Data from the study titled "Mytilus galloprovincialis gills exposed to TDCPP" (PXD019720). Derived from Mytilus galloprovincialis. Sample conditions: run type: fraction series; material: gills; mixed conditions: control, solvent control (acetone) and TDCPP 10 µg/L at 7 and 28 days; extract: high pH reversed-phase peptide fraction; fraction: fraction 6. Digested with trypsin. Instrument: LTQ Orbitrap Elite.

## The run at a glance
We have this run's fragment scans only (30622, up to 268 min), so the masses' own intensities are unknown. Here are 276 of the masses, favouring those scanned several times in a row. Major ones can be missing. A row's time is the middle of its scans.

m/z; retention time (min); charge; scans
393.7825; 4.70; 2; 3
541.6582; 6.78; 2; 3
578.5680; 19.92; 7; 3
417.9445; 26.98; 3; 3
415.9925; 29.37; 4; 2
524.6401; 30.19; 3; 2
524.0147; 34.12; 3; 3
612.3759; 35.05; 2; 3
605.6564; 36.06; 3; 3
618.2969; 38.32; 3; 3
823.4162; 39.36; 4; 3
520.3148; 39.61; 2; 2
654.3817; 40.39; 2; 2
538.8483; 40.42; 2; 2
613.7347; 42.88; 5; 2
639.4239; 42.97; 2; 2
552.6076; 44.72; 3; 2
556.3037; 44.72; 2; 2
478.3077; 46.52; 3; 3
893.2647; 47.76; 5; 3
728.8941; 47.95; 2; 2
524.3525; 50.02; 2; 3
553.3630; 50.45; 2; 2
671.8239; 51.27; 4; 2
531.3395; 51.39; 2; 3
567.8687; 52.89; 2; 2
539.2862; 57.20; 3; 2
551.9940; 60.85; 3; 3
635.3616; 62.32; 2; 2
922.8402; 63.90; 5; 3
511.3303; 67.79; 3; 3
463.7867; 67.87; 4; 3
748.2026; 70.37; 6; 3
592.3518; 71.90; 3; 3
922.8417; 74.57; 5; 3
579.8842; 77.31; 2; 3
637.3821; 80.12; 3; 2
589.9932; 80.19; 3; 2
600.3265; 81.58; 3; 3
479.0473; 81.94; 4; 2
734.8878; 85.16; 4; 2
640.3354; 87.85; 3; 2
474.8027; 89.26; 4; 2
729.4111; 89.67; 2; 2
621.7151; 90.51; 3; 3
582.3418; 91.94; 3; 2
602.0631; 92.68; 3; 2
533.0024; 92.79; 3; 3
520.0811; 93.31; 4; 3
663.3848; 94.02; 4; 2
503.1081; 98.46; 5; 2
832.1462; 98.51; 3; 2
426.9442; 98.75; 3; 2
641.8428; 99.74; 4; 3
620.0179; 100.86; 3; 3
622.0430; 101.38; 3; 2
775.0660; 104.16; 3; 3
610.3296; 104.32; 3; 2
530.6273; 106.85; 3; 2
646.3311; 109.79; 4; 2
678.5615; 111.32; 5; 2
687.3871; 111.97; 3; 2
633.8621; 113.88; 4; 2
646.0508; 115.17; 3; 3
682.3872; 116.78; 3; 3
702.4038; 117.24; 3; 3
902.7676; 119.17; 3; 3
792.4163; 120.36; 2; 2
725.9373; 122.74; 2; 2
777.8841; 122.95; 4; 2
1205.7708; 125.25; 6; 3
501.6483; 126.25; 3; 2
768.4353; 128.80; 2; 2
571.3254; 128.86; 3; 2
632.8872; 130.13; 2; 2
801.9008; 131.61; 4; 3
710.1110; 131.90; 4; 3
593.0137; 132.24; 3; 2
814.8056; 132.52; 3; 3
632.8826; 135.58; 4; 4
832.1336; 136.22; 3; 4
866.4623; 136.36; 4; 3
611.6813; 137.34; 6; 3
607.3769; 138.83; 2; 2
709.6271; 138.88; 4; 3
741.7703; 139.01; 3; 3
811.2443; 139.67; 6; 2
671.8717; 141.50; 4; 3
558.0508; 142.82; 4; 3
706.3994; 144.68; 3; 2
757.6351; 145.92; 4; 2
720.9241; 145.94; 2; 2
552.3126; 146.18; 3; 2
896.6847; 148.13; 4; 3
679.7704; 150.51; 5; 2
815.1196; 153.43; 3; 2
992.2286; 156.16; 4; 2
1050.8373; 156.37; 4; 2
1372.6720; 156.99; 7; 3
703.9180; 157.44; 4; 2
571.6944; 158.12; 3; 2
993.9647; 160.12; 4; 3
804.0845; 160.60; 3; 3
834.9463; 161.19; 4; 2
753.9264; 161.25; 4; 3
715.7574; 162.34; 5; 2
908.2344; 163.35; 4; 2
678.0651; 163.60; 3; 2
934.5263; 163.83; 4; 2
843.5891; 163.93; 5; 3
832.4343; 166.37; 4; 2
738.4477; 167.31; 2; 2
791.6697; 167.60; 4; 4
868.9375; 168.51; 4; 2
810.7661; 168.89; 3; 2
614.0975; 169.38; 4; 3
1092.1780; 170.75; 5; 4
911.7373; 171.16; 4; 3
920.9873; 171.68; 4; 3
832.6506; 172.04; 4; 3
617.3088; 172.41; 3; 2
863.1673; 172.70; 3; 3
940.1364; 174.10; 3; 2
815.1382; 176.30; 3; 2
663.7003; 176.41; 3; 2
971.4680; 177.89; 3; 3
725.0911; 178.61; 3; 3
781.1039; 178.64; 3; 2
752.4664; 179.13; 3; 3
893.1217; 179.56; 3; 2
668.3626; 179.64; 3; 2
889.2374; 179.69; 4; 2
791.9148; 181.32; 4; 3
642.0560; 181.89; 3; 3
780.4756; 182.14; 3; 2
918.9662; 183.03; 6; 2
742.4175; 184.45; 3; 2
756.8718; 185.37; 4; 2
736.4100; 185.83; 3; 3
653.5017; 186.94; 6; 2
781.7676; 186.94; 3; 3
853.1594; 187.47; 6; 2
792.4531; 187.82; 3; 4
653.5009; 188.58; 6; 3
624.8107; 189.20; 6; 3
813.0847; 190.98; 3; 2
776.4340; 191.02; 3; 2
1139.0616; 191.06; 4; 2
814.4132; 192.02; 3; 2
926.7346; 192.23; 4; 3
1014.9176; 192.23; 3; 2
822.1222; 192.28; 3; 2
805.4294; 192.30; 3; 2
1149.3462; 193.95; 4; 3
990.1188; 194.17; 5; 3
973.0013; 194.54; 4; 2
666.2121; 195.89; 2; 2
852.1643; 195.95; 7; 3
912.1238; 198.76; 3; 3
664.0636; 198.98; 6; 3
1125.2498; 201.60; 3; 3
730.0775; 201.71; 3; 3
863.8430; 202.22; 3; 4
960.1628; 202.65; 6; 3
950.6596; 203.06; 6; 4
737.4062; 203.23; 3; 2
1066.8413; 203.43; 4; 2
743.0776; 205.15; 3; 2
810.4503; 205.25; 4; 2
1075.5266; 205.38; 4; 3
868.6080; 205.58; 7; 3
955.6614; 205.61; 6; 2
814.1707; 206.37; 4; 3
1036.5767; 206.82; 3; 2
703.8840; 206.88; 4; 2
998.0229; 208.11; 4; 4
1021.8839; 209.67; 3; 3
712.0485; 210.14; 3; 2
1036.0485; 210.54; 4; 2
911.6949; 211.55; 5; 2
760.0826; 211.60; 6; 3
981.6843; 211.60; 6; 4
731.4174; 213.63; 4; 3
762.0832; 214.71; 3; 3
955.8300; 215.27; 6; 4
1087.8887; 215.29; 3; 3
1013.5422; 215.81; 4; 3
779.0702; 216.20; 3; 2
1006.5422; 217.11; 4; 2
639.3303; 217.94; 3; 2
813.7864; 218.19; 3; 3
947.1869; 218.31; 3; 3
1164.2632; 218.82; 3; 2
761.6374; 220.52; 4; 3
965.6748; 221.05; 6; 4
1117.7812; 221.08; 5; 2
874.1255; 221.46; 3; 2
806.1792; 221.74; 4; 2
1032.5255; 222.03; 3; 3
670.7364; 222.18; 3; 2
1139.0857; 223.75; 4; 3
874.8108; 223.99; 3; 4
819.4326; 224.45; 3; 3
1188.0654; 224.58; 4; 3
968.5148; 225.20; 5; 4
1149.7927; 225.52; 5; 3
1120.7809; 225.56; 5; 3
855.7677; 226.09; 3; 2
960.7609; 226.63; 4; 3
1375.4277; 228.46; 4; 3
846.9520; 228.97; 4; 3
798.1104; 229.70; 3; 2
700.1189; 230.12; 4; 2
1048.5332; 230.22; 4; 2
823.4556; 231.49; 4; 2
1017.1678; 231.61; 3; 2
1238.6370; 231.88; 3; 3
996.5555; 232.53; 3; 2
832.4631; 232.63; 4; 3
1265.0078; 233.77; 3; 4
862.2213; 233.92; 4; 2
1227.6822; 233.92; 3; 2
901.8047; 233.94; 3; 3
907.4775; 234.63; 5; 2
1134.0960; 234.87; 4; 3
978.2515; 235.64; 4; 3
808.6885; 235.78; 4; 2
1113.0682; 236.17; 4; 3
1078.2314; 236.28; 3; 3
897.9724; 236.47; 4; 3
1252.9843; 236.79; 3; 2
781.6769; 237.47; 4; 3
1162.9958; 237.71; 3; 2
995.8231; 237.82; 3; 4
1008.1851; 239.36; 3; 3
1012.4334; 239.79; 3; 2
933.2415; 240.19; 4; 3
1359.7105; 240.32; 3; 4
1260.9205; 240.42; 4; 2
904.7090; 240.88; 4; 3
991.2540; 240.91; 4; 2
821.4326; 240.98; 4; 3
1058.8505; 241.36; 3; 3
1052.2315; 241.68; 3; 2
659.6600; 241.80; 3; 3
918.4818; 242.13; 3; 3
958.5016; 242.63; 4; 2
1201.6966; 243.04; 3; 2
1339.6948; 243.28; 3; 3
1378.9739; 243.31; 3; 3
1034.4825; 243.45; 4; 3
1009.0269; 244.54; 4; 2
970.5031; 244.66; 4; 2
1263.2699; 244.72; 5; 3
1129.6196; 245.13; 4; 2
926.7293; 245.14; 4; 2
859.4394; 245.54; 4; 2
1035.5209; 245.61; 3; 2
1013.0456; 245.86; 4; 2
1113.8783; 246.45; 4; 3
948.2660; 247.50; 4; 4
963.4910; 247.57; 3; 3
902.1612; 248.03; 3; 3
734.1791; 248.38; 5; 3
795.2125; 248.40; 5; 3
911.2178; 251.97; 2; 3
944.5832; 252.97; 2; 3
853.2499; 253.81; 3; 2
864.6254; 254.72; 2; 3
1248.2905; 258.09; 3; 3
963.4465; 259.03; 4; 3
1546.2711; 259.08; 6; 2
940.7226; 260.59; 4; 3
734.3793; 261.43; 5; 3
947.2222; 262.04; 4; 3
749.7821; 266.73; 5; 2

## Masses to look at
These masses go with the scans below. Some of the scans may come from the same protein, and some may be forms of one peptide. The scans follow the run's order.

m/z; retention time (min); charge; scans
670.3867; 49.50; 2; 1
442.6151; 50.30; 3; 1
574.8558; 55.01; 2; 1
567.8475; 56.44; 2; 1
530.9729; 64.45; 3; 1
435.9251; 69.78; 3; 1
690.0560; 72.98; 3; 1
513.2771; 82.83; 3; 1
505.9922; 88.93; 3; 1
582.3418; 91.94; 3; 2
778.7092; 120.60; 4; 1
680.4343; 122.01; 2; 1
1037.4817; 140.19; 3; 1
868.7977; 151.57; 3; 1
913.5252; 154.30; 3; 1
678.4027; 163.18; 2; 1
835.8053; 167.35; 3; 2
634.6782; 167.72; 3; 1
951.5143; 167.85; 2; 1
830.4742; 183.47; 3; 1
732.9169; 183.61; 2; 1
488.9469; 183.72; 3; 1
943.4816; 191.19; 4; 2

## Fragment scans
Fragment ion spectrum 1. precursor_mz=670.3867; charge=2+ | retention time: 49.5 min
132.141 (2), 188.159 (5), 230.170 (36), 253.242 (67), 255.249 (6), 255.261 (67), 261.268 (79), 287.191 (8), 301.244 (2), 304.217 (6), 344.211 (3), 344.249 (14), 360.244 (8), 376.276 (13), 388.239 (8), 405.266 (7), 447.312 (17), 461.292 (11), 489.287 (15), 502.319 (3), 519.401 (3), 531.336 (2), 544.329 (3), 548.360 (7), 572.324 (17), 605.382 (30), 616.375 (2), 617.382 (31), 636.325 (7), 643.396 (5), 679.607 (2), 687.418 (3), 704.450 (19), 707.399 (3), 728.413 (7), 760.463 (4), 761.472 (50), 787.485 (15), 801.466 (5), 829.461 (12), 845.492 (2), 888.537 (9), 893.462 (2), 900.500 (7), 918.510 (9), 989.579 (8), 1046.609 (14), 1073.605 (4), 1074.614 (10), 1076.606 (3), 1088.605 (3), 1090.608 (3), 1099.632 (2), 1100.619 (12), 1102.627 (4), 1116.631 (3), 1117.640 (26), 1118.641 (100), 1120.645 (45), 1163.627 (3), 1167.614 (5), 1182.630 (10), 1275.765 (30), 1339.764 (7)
Annotated peaks: 376.28 y1; 447.31 y2; 548.36 y3; 605.38 y4; 704.45 y5; 287.19 b1; 388.24 b2; 489.29 b3; 636.33 b4; 893.46 b7; 531.34 y3-NH3; 687.42 y5-NH3; 344.21 y5-NH3 2+; 787.49 y6-CH4SO; 888.54 y7-CH4SO; 989.58 y8-CH4SO; 572.32 b4-CH4SO; 728.41 b6-CH4SO; 829.46 b7-CH4SO; 900.50 b8-CH4SO; 360.24 a2; 461.29 a3; 1339.76 precursor; 230.17 tag ion
Shortlist:
- (tmt)-GTTM(ox)VGTAK(tmt) (0.99)

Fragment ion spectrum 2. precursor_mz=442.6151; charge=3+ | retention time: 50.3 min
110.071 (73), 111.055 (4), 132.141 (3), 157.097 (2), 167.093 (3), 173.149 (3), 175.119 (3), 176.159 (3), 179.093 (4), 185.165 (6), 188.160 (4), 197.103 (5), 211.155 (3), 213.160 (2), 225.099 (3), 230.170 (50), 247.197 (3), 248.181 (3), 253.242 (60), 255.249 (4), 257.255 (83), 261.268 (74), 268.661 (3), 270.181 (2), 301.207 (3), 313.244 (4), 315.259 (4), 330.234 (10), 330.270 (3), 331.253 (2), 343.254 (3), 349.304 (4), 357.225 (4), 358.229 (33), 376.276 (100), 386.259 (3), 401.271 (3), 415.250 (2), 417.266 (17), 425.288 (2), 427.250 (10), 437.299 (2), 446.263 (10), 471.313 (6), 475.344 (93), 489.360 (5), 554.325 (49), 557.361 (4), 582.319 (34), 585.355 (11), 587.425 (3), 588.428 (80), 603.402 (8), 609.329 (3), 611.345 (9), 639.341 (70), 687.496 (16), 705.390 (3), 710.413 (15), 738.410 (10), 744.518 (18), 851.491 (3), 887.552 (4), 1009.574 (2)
Annotated peaks: 376.28 y1; 475.34 y2; 588.43 y3; 687.50 y4; 639.34 b4; 738.41 b5; 851.49 b6; 386.26 y5-NH3 2+; 611.35 a4; 710.41 a5; 185.17 VI-CO internal; 213.16 VI internal; 110.07 imm H; 230.17 tag ion
Shortlist:
- (tmt)-NGHTVIVK(tmt) (0.45)
- another sequence or form (0.55)

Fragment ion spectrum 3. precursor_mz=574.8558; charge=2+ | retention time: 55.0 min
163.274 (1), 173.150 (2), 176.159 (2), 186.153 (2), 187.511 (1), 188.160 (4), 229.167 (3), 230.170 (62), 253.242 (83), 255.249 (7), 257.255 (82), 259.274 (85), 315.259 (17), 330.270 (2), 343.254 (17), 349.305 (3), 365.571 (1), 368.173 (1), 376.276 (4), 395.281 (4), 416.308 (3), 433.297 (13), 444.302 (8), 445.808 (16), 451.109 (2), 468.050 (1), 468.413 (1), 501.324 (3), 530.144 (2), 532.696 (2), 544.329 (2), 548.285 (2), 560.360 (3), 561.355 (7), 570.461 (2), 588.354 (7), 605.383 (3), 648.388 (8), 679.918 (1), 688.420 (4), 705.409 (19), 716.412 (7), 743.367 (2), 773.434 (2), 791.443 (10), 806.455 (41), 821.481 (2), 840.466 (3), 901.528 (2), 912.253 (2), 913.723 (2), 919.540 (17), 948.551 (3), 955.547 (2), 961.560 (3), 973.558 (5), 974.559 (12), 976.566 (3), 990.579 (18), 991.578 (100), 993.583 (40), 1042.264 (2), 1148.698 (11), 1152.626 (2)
Annotated peaks: 376.28 y1; 433.30 y2; 561.36 y3; 648.39 y4; 705.41 y5; 806.46 y6; 343.25 b1; 444.30 b2; 501.32 b3; 588.35 b4; 716.41 b5; 773.43 b6; 544.33 y3-NH3; 315.26 a1; 416.31 a2; 560.36 a4; 688.42 a5; 1148.70 precursor; 230.17 tag ion
Shortlist:
- (tmt)-LTGSQGK(tmt) (0.99)

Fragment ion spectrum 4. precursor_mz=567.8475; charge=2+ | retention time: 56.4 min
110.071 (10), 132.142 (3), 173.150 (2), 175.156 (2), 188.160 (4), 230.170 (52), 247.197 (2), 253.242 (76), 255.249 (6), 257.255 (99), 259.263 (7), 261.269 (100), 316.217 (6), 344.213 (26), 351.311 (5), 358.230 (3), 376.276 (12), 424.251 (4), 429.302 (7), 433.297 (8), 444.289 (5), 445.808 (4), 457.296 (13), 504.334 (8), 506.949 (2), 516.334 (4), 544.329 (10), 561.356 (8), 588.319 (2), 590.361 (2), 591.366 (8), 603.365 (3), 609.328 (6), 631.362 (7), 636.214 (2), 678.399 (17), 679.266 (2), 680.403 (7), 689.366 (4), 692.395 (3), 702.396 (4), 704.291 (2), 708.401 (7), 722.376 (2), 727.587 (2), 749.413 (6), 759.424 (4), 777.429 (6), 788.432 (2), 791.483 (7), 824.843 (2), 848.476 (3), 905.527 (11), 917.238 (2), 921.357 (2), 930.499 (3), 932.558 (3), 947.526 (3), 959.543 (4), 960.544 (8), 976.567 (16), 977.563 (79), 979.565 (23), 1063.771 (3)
Annotated peaks: 376.28 y1; 433.30 y2; 591.37 y4; 678.40 y5; 791.48 y6; 344.21 b1; 457.30 b2; 544.33 b3; 702.40 b5; 759.42 b6; 316.22 a1; 429.30 a2; 516.33 a3; 230.17 tag ion
Shortlist:
- (tmt)-NLSASGK(tmt) (0.75)
- (tmt)-NLSSAGK(tmt) (0.20)
These differ by one swap of neighbours.

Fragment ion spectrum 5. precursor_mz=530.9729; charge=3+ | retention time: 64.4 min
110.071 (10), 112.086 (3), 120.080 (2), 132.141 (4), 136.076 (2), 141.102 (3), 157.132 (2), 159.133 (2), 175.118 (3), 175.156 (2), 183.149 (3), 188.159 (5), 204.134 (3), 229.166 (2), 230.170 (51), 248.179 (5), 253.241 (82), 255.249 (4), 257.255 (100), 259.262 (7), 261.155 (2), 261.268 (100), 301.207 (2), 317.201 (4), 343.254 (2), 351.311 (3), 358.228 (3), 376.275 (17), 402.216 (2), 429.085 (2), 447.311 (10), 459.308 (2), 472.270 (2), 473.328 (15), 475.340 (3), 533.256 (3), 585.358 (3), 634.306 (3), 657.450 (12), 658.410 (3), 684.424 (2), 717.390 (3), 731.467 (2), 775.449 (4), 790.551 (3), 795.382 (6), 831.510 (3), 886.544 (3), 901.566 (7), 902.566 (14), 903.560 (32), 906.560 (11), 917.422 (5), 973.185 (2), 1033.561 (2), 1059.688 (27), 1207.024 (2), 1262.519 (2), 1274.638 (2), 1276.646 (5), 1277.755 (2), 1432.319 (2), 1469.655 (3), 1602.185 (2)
Annotated peaks: 376.28 y1; 447.31 y2; 657.45 y4; 402.22 b2; 533.26 b3; 634.31 b4; 917.42 b7-NH3; 112.09 imm R-NH3; 230.17 tag ion
Shortlist:
- (tmt)-GDMTSGRPIAK(tmt) (0.90)

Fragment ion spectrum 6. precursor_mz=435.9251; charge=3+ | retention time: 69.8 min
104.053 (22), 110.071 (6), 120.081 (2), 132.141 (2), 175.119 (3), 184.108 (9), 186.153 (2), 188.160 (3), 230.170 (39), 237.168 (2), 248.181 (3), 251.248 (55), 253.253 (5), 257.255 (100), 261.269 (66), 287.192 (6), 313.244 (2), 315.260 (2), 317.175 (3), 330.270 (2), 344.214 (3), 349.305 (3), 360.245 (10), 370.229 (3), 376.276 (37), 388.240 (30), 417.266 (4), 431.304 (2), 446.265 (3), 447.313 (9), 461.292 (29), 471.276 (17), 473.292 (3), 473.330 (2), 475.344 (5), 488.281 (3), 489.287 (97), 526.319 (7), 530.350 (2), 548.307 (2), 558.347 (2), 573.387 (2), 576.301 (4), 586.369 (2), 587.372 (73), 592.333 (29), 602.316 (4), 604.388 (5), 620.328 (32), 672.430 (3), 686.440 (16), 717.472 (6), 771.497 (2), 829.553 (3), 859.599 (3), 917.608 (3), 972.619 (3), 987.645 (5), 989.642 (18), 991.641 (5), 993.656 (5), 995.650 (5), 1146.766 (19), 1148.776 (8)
Compared with scan 1, the neutral mass is about 34.01 Da lighter. Shared peaks include scan 1's b1, b2, b3, y1 and y2.
Annotated peaks: 376.28 y1; 447.31 y2; 530.35 y3; 587.37 y4; 686.44 y5; 287.19 b1; 388.24 b2; 489.29 b3; 620.33 b4; 370.23 b2-H2O; 471.28 b3-H2O; 602.32 b4-H2O; 360.25 a2; 461.29 a3; 592.33 a4; 104.05 imm M; 230.17 tag ion
Shortlist:
- (tmt)-GTTMVGT(-h2o)AK(tmt) (0.90)

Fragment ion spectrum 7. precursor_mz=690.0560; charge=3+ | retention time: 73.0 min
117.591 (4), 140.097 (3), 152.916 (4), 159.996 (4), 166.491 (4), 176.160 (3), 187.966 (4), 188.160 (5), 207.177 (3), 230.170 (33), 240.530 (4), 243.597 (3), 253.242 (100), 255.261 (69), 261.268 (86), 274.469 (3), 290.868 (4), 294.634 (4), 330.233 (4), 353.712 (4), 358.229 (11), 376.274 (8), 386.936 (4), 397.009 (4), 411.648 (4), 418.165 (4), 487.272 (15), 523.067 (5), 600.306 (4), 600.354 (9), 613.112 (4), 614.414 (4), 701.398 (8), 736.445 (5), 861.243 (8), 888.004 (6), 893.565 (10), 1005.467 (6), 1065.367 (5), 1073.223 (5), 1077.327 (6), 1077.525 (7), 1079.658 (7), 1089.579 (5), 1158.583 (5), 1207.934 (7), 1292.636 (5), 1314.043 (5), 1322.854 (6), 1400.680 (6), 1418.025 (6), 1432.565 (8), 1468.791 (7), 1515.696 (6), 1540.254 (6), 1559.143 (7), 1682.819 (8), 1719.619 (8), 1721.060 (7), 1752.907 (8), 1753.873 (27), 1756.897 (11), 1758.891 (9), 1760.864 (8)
Annotated peaks: 376.27 y1; 893.57 y3; 1079.66 y5; 1468.79 y8; 358.23 b1; 487.27 b2; 600.35 b3; 701.40 b4; 1158.58 b8-NH3; 330.23 a1; 230.17 tag ion
Shortlist:
- (tmt)-QEITC(cam)QSVC(cam)K(tmt)K(tmt) (0.90)

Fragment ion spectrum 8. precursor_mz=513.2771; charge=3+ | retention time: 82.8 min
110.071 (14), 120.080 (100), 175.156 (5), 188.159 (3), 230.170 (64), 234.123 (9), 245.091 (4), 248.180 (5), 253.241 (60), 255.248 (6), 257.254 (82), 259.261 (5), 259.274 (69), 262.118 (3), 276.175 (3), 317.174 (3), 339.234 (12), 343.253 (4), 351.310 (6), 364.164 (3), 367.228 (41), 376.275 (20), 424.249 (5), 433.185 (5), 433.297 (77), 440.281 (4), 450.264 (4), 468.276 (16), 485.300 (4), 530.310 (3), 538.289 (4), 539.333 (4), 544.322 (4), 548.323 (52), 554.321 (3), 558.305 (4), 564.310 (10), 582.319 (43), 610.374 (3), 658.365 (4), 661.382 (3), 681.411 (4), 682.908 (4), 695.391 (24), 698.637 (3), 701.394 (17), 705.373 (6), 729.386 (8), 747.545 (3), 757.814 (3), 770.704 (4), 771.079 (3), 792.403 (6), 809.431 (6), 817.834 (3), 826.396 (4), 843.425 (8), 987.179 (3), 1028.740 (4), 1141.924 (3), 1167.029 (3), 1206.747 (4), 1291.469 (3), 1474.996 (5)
Annotated peaks: 376.28 y1; 433.30 y2; 548.32 y3; 695.39 y4; 809.43 y5; 367.23 b1; 468.28 b2; 582.32 b3; 729.39 b4; 843.43 b5; 530.31 y3-H2O; 792.40 y5-NH3; 450.26 b2-H2O; 564.31 b3-H2O; 826.40 b5-NH3; 339.23 a1; 440.28 a2; 554.32 a3; 701.39 a4; 234.12 NF-CO internal; 262.12 NF internal; 110.07 imm H; 120.08 imm F; 230.17 tag ion
Shortlist:
- (tmt)-HTNFNFDGK(tmt) (0.99)

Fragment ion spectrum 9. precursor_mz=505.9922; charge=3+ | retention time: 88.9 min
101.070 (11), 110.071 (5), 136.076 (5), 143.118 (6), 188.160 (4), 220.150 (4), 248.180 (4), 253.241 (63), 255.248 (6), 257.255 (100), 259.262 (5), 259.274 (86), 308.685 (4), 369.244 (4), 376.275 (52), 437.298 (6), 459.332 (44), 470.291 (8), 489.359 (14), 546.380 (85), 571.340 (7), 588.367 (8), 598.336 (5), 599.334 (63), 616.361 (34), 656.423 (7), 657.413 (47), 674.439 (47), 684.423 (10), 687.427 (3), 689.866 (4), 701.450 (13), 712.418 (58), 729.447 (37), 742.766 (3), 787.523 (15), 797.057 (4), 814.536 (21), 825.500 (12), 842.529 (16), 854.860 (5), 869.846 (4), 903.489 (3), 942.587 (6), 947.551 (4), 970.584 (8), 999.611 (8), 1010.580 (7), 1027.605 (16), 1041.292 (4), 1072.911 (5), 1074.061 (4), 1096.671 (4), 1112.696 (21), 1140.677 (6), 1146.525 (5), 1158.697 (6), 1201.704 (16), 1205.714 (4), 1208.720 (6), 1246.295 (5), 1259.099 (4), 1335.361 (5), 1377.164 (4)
Annotated peaks: 376.28 y1; 489.36 y2; 546.38 y3; 674.44 y4; 787.52 y5; 616.36 b3; 308.69 b3 2+; 729.45 b4; 842.53 b5; 970.58 b6; 1027.61 b7; 657.41 y4-NH3; 1112.70 y8-H2O; 470.29 b2-NH3; 599.33 b3-NH3; 712.42 b4-NH3; 825.50 b5-NH3; 1010.58 b7-NH3; 588.37 a3; 701.45 a4; 814.54 a5; 942.59 a6; 999.61 a7; 101.07 imm Q
Shortlist:
- (tmt)-RTEIIQGLK(tmt) (0.99)

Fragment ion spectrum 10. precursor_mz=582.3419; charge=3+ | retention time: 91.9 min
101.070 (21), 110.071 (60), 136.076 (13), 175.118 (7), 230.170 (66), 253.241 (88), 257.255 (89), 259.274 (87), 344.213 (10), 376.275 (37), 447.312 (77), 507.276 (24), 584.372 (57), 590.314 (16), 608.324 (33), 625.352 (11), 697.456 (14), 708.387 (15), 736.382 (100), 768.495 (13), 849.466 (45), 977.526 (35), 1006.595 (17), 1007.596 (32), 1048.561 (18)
Annotated peaks: 376.28 y1; 447.31 y2; 584.37 y3; 697.46 y4; 768.50 y5; 344.21 b1; 507.28 b2; 608.32 b3; 736.38 b4; 849.47 b5; 977.53 b6; 1048.56 b7; 590.31 b3-H2O; 708.39 a4; 101.07 imm Q; 110.07 imm H; 136.08 imm Y; 230.17 tag ion
Shortlist:
- (tmt)-NYTQLQALHAK(tmt) (0.99)

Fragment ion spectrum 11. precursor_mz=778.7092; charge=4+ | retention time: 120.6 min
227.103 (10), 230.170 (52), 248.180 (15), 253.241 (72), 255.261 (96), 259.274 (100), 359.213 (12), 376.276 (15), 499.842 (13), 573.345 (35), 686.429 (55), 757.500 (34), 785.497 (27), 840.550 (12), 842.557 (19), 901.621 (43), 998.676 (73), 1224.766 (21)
Annotated peaks: 376.28 y1; 901.62 y4; 998.68 y5; 499.84 y5 2+; 1224.77 y7; 359.21 b1; 573.35 b3; 686.43 b4; 785.50 b5; 757.50 a5; 227.10 PE internal; 230.17 tag ion
Shortlist:
- (tmt)-ETLLVM(ox)SGLK(tmt)DPEPEPPAK(tmt)K(tmt) (0.90)

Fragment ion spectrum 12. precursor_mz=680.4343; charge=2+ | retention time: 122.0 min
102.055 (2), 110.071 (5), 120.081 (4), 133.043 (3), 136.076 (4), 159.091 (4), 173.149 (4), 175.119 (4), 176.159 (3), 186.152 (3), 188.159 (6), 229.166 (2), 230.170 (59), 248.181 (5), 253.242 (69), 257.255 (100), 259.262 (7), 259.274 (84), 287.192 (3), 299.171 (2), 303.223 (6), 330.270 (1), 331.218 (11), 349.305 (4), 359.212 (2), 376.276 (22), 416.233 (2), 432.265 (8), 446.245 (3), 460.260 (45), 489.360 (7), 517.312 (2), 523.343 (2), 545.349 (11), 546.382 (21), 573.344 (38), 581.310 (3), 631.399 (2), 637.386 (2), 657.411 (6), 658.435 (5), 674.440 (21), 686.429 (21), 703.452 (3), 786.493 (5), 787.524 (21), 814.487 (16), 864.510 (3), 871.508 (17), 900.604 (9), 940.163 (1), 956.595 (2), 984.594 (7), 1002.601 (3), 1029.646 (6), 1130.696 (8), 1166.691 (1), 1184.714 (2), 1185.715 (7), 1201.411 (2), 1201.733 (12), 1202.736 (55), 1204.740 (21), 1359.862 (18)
Against scan 9, this peptide measures about 156.10 Da lighter. Recurring here: scan 9's y1, y2, y3, y4 and y5. Shifted by that mass: scan 9's b3 to 460.26 (b2 here), b4 to 573.34 (b3 here), b5 to 686.43 (b4 here), b6 to 814.49 (b5 here), b7 to 871.51 (b6 here).
Annotated peaks: 376.28 y1; 489.36 y2; 546.38 y3; 674.44 y4; 787.52 y5; 900.60 y6; 1029.65 y7; 331.22 b1; 460.26 b2; 573.34 b3; 686.43 b4; 814.49 b5; 871.51 b6; 984.59 b7; 657.41 y4-NH3; 303.22 a1; 432.27 a2; 545.35 a3; 658.44 a4; 786.49 a5; 956.60 a7; 1359.86 precursor; 299.17 IQG internal; 102.06 imm E; 230.17 tag ion
Shortlist:
- (tmt)-TEIIQGLK(tmt) (0.99)

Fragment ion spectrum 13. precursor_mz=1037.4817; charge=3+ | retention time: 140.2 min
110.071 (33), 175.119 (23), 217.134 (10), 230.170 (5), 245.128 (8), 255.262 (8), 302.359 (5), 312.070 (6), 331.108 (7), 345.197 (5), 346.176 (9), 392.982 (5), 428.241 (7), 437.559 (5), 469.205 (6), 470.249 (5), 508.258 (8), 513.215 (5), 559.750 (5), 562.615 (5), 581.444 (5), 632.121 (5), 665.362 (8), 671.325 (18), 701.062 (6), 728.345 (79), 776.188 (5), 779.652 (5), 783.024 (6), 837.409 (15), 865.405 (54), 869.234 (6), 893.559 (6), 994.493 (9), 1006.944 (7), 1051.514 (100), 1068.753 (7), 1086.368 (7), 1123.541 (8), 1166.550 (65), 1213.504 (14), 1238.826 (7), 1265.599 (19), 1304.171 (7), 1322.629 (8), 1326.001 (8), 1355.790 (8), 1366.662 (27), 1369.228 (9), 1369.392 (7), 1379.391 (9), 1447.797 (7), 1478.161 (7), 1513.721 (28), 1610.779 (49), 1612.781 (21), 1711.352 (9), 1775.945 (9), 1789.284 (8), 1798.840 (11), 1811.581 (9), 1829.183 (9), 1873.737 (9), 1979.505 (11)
Annotated peaks: 175.12 y1; 665.36 y5; 994.49 y9; 1051.51 y10; 1166.55 y11; 1265.60 y12; 1366.66 y13; 1513.72 y14; 1610.78 y15; 1798.84 y17; 345.20 b1; 508.26 b2; 671.33 b3; 728.35 b4; 865.41 b5; 513.22 b6 2+; 1213.50 b8; 837.41 a5; 217.13 PF-CO internal; 245.13 PF internal; 346.18 TPF internal; 110.07 imm H; 230.17 tag ion
Shortlist:
- (tmt)-DYYGHC(cam)TSVSTPFTVDGGGNTVYLDR (0.99)

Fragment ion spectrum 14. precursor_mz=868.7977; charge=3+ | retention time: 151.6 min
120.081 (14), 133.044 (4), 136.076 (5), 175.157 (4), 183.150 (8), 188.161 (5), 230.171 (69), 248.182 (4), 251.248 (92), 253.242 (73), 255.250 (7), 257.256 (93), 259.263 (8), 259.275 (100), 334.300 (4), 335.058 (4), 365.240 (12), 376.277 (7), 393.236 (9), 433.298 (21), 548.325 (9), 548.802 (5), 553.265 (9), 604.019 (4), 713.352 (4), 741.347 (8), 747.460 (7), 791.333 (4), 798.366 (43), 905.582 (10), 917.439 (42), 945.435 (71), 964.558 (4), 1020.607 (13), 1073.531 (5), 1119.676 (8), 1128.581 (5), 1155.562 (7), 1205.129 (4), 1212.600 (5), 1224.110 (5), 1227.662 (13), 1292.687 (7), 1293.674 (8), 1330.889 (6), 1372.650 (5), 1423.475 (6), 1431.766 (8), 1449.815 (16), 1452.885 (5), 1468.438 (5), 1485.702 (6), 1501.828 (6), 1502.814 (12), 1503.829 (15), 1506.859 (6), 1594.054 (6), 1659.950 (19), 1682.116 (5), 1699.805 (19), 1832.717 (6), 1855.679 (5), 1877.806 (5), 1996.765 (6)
Annotated peaks: 376.28 y1; 433.30 y2; 548.33 y3; 905.58 y4; 1020.61 y5; 1119.68 y6; 1449.82 y9; 1659.95 y11; 393.24 b1; 553.27 b2; 741.35 b4; 798.37 b5; 945.44 b6; 1155.56 b8; 1212.60 b9; 1485.70 b11; 1699.81 b13; 365.24 a1; 713.35 a4; 917.44 a6; 120.08 imm F; 133.04 imm C(cam); 136.08 imm Y; 230.17 tag ion
Shortlist:
- (tmt)-YC(cam)STGFPIGC(cam)LVDK(tmt)DGK(tmt) (0.99)

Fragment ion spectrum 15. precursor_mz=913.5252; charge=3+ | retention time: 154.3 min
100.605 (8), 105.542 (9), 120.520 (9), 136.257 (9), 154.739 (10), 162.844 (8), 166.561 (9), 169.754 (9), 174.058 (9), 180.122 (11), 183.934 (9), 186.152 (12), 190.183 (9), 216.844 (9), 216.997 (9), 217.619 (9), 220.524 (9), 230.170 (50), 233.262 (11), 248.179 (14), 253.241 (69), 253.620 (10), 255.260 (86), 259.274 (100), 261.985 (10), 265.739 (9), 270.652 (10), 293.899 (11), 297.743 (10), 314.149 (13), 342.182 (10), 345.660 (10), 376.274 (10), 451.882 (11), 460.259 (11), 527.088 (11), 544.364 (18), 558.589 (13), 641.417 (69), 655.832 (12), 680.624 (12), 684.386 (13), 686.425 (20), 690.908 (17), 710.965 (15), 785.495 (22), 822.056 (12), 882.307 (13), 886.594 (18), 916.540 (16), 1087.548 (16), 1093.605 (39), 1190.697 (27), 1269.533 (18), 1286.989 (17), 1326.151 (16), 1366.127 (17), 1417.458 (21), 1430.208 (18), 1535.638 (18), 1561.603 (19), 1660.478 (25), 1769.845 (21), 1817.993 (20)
Relative to scan 11, the neutral mass is about 373.25 Da lighter. Shared peaks include that scan's b4, b5 and y1.
Annotated peaks: 376.27 y1; 544.36 y3; 641.42 y4; 1093.61 y8; 460.26 b2; 686.43 b4; 785.50 b5; 916.54 b6; 230.17 tag ion
Shortlist:
- (tmt)-ETLLVMSGLK(tmt)DPEPEPPAK(tmt) (0.99)

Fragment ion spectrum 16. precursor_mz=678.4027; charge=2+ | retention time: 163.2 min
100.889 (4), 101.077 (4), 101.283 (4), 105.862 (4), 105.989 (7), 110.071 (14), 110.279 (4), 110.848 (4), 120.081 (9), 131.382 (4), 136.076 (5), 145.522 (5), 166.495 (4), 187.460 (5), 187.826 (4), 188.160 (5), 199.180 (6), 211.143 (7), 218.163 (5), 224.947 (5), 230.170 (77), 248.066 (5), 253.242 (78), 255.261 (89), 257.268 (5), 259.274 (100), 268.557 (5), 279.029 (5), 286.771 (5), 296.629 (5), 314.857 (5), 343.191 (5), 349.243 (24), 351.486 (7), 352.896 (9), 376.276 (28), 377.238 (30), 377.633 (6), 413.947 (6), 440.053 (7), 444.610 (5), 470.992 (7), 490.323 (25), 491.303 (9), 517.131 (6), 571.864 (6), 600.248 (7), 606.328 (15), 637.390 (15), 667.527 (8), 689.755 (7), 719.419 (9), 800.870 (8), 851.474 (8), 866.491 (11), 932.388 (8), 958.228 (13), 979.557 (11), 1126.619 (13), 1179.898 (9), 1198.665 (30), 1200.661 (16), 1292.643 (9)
Annotated peaks: 376.28 y1; 491.30 y2; 606.33 y3; 719.42 y4; 866.49 y5; 979.56 y6; 377.24 b1; 490.32 b2; 637.39 b3; 349.24 a1; 120.08 imm F; 230.17 tag ion
Shortlist:
- (tmt)-FIFIDDK(tmt) (0.99)

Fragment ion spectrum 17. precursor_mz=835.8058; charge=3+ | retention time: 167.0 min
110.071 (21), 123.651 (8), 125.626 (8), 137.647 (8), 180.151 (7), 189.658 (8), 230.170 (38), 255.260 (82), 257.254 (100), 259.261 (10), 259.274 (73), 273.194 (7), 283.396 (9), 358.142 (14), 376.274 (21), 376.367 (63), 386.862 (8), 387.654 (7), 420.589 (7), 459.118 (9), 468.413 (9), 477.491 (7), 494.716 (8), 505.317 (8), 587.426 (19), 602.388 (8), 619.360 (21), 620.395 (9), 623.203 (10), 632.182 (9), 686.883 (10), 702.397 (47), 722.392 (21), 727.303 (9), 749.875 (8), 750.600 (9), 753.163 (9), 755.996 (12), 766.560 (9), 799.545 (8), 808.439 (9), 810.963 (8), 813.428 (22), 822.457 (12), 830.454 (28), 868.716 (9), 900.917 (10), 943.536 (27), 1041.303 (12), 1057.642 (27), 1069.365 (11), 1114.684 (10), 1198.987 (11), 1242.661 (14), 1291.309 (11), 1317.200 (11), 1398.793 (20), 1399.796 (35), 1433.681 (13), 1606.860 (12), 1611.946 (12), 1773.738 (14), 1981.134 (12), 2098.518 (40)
Annotated peaks: 376.27 y1; 505.32 y2; 619.36 y3; 587.43 b1; 1057.64 b5; 1399.80 b8; 1611.95 b10; 702.40 y4-CH4SO; 830.45 y5-CH4SO; 943.54 y6-CH4SO; 230.17 tag ion
Shortlist:
- (tmt)-K(tmt)LPEMINDVLQM(ox)NEK(tmt) (0.90)

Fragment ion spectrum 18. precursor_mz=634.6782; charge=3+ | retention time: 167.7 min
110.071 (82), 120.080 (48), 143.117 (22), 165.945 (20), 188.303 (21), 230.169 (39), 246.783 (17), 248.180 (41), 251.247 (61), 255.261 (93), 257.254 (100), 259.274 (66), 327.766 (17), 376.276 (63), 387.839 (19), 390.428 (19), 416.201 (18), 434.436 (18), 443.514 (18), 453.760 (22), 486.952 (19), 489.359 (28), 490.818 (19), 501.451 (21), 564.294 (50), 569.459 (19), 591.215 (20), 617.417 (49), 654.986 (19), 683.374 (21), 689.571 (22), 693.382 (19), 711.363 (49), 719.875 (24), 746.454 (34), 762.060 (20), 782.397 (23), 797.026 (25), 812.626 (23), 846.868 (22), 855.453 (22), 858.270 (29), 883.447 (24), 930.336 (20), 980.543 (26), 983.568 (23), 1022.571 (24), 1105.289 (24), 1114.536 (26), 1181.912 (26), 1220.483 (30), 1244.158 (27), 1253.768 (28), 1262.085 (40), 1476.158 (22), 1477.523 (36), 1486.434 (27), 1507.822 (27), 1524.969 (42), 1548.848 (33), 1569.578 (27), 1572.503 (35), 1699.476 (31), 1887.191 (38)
Annotated peaks: 376.28 y1; 489.36 y2; 617.42 y4; 746.45 y5; 564.29 b3; 711.36 b4; 782.40 b5; 883.45 b6; 855.45 a6; 120.08 imm F; 230.17 tag ion
Shortlist:
- (tmt)-GYNFATC(cam)LEGALK(tmt) (0.99)

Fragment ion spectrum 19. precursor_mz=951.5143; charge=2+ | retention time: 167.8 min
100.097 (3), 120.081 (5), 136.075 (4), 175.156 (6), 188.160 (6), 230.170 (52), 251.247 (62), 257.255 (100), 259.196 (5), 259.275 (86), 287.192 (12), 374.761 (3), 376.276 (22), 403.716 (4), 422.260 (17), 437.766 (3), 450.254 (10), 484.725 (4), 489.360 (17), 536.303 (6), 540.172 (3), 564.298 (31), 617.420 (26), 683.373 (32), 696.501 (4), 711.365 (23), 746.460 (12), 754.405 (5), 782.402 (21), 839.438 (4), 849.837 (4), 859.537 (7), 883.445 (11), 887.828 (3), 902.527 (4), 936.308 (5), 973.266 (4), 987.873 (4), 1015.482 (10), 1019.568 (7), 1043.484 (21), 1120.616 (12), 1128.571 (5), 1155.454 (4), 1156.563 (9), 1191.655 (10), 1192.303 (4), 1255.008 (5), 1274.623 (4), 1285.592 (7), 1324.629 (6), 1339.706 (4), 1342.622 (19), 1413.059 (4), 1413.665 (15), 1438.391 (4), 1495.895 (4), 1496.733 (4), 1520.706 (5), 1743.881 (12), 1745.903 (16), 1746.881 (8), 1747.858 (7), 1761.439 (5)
Same neutral mass as scan 18, in a different charge state and at about the same time. Shared peaks include scan 18's b3, b4, b5, b6, y1, y2, y4 and y5.
Annotated peaks: 376.28 y1; 489.36 y2; 617.42 y4; 746.46 y5; 859.54 y6; 1019.57 y7; 1120.62 y8; 1191.66 y9; 287.19 b1; 450.25 b2; 564.30 b3; 711.37 b4; 782.40 b5; 883.45 b6; 1043.48 b7; 1156.56 b8; 1285.59 b9; 1342.62 b10; 1413.67 b11; 1324.63 b10-H2O; 259.20 a1; 422.26 a2; 536.30 a3; 683.37 a4; 754.41 a5; 1015.48 a7; 1128.57 a8; 120.08 imm F; 136.08 imm Y; 230.17 tag ion
Shortlist:
- (tmt)-GYNFATC(cam)LEGALK(tmt) (0.99)

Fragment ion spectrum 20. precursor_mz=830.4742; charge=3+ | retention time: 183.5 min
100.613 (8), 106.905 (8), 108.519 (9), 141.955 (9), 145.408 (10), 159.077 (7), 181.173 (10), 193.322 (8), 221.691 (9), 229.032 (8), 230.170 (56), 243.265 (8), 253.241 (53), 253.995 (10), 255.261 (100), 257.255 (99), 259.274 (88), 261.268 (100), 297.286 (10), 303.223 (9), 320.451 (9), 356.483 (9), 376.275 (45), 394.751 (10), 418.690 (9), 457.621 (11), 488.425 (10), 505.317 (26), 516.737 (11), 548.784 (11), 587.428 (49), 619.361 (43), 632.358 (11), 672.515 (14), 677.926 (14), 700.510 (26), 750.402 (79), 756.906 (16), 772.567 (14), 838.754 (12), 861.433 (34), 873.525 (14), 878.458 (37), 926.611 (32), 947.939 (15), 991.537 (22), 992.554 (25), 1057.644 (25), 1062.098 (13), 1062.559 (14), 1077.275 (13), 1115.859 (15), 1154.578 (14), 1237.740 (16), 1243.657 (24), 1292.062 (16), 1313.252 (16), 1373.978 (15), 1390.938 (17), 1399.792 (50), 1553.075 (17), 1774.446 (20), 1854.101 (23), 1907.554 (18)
Against scan 17, the neutral mass is about 15.99 Da lighter. Recurring here: scan 17's b1, b5, b8, y1, y2 and y3.
Annotated peaks: 376.28 y1; 505.32 y2; 619.36 y3; 750.40 y4; 878.46 y5; 991.54 y6; 587.43 b1; 700.51 b2; 926.61 b4; 1057.64 b5; 1399.79 b8; 861.43 y5-NH3; 672.52 a2; 230.17 tag ion
Shortlist:
- (tmt)-K(tmt)LPEMINDVLQMNEK(tmt) (0.99)

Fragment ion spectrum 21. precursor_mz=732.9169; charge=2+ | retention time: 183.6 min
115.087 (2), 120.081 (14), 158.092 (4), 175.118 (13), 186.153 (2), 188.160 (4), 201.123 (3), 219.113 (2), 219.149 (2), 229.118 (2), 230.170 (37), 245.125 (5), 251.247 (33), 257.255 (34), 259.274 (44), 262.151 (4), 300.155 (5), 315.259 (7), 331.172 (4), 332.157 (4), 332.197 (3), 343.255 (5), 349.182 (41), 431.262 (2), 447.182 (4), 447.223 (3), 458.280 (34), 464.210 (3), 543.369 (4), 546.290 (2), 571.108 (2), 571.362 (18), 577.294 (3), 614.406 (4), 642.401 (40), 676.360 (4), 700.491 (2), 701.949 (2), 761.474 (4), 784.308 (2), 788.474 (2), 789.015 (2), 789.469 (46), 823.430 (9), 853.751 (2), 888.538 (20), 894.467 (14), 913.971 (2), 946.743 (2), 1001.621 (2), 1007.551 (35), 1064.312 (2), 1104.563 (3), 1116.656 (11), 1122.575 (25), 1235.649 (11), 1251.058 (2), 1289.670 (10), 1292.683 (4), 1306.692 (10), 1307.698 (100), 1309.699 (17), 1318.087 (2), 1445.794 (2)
Annotated peaks: 175.12 y1; 262.15 y2; 349.18 y3; 464.21 y4; 577.29 y5; 676.36 y6; 823.43 y7; 894.47 y8; 1007.55 y9; 1122.58 y10; 343.26 b1; 458.28 b2; 571.36 b3; 642.40 b4; 789.47 b5; 888.54 b6; 1001.62 b7; 1116.66 b8; 158.09 y1-NH3; 245.13 y2-NH3; 331.17 y3-H2O; 332.16 y3-NH3; 447.18 y4-NH3; 1104.56 y10-H2O; 315.26 a1; 543.37 a3; 614.41 a4; 761.47 a5; 201.12 DL-CO internal; 219.11 AF internal; 229.12 DL internal; 300.16 DLA internal; 332.20 LAF internal; 431.26 LAFV internal; 447.22 DLAF internal; 120.08 imm F; 230.17 tag ion
Shortlist:
- (tmt)-IDLAFVIDSSR (0.99)

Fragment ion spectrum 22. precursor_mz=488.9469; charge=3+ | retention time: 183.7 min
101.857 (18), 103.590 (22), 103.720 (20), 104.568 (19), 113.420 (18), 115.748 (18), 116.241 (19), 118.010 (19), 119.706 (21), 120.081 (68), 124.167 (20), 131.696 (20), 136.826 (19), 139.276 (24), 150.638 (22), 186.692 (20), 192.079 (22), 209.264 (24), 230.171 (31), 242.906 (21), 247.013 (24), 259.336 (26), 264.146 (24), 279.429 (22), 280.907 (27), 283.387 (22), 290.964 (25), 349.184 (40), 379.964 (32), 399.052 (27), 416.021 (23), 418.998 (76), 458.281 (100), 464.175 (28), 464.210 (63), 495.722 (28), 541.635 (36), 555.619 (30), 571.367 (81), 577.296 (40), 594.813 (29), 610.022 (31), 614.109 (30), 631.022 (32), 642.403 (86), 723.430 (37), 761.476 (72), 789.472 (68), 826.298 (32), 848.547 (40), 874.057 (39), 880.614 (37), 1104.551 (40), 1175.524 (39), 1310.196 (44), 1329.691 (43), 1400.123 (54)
Same neutral mass as scan 21, at another charge and at about the same time. The peaks in common include scan 21's b2, b3, b4, b5, y3, y4 and y5.
Annotated peaks: 349.18 y3; 464.21 y4; 577.30 y5; 458.28 b2; 571.37 b3; 642.40 b4; 789.47 b5; 761.48 a5; 120.08 imm F; 230.17 tag ion
Shortlist:
- (tmt)-IDLAFVIDSSR (0.99)

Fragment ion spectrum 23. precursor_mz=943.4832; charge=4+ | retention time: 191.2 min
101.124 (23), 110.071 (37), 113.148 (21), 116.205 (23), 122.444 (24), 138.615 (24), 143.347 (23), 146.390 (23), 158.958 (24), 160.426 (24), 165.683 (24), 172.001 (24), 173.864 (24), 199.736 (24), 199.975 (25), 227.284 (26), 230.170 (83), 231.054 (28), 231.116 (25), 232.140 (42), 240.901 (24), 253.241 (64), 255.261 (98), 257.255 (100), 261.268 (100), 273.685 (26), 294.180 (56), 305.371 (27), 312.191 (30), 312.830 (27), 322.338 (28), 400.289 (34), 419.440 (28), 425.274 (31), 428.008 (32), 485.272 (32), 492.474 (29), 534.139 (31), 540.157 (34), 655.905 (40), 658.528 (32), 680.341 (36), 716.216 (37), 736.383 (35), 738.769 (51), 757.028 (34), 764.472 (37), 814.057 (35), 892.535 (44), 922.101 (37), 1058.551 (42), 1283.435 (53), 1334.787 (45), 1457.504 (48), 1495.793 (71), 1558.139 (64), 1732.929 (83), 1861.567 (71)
Annotated peaks: none made
Shortlist: none found

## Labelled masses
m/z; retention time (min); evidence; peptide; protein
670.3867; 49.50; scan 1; (tmt)-GTTM(ox)VGTAK(tmt); Uncharacterized protein (A0A8B6C5U0)
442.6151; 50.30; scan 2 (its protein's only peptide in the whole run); (tmt)-NGHTVIVK(tmt) (only a guess); a variant or close relative of Death domain-containing protein (A0A8B6EMW5), if the peptide is right (rests on one peptide)
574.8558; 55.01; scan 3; (tmt)-LTGSQGK(tmt); VWFA domain-containing protein (A0A8B6CB10)
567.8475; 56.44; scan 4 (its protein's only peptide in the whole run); (tmt)-NLSASGK(tmt) (uncertain); Uncharacterized protein (A0A8B6DNH2), if the peptide is right (rests on one peptide)
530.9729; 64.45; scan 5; (tmt)-GDMTSGRPIAK(tmt); CD109 antigen (A0A8B6BTN2)
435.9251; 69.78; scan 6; (tmt)-GTTMVGT(-h2o)AK(tmt); Uncharacterized protein (A0A8B6C5U0)
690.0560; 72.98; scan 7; (tmt)-QEITC(cam)QSVC(cam)K(tmt)K(tmt); Transmembrane 9 superfamily member (A0A8B6CSF5)
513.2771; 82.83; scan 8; (tmt)-HTNFNFDGK(tmt); Uncharacterized protein (A0A8B6GHG6)
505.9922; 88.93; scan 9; (tmt)-RTEIIQGLK(tmt); glutamine--fructose-6-phosphate transaminase (isomerizing) (A0A8B6EZL0)
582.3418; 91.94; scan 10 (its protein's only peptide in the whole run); (tmt)-NYTQLQALHAK(tmt); Glutathione peroxidase (I6SBG2) (rests on one peptide)
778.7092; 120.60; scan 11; (tmt)-ETLLVM(ox)SGLK(tmt)DPEPEPPAK(tmt)K(tmt); Uncharacterized protein (A0A8B6C5U0)
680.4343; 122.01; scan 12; (tmt)-TEIIQGLK(tmt); glutamine--fructose-6-phosphate transaminase (isomerizing) (A0A8B6EZL0)
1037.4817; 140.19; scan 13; (tmt)-DYYGHC(cam)TSVSTPFTVDGGGNTVYLDR; Uncharacterized protein (A0A8B6GHG6)
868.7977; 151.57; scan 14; (tmt)-YC(cam)STGFPIGC(cam)LVDK(tmt)DGK(tmt); Transmembrane 9 superfamily member (A0A8B6CSF5)
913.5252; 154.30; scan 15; (tmt)-ETLLVMSGLK(tmt)DPEPEPPAK(tmt); Uncharacterized protein (A0A8B6C5U0)
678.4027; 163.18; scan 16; (tmt)-FIFIDDK(tmt); CD109 antigen (A0A8B6BTN2)
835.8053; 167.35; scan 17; (tmt)-K(tmt)LPEMINDVLQM(ox)NEK(tmt); glutamine--fructose-6-phosphate transaminase (isomerizing) (A0A8B6EZL0)
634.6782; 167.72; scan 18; (tmt)-GYNFATC(cam)LEGALK(tmt); glutamine--fructose-6-phosphate transaminase (isomerizing) (A0A8B6EZL0)
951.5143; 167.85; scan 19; (tmt)-GYNFATC(cam)LEGALK(tmt); glutamine--fructose-6-phosphate transaminase (isomerizing) (A0A8B6EZL0)
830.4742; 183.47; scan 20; (tmt)-K(tmt)LPEMINDVLQMNEK(tmt); glutamine--fructose-6-phosphate transaminase (isomerizing) (A0A8B6EZL0)
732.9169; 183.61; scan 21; (tmt)-IDLAFVIDSSR; VWFA domain-containing protein (A0A8B6CB10)
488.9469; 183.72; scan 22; (tmt)-IDLAFVIDSSR; VWFA domain-containing protein (A0A8B6CB10)
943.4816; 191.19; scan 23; no label; -

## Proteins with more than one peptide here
- Scans 1, 6, 11 and 15: 3 peptides of Uncharacterized protein (MGAL_10B086790, A0A8B6C5U0). These scans cover residues 31-50 and 56-64 of its 209 residues.
- Scans 3, 21 and 22: 2 peptides of VWFA domain-containing protein (MGAL_10B052808, A0A8B6CB10). These scans cover residues 36-46 and 159-165 of its 443 residues.
- Scans 5 and 16: 2 peptides of CD109 antigen (MGAL_10B063223, A0A8B6BTN2). These scans cover residues 563-569 and 731-741 of its 995 residues.
- Scans 7 and 14: 2 peptides of Transmembrane 9 superfamily member (MGAL_10B041230, A0A8B6CSF5). These scans cover residues 103-113 and 160-176 of its 332 residues.
- Scans 8 and 13: 2 peptides of Uncharacterized protein (MGAL_10B030133, A0A8B6GHG6). These scans cover residues 50-75 and 120-128 of its 237 residues.
- Scans 9, 12, 17, 18, 19 and 20: 4 peptides of glutamine--fructose-6-phosphate transaminase (isomerizing) (MGAL_10B021185, A0A8B6EZL0). These scans cover residues 352-375 and 395-407 of its 530 residues.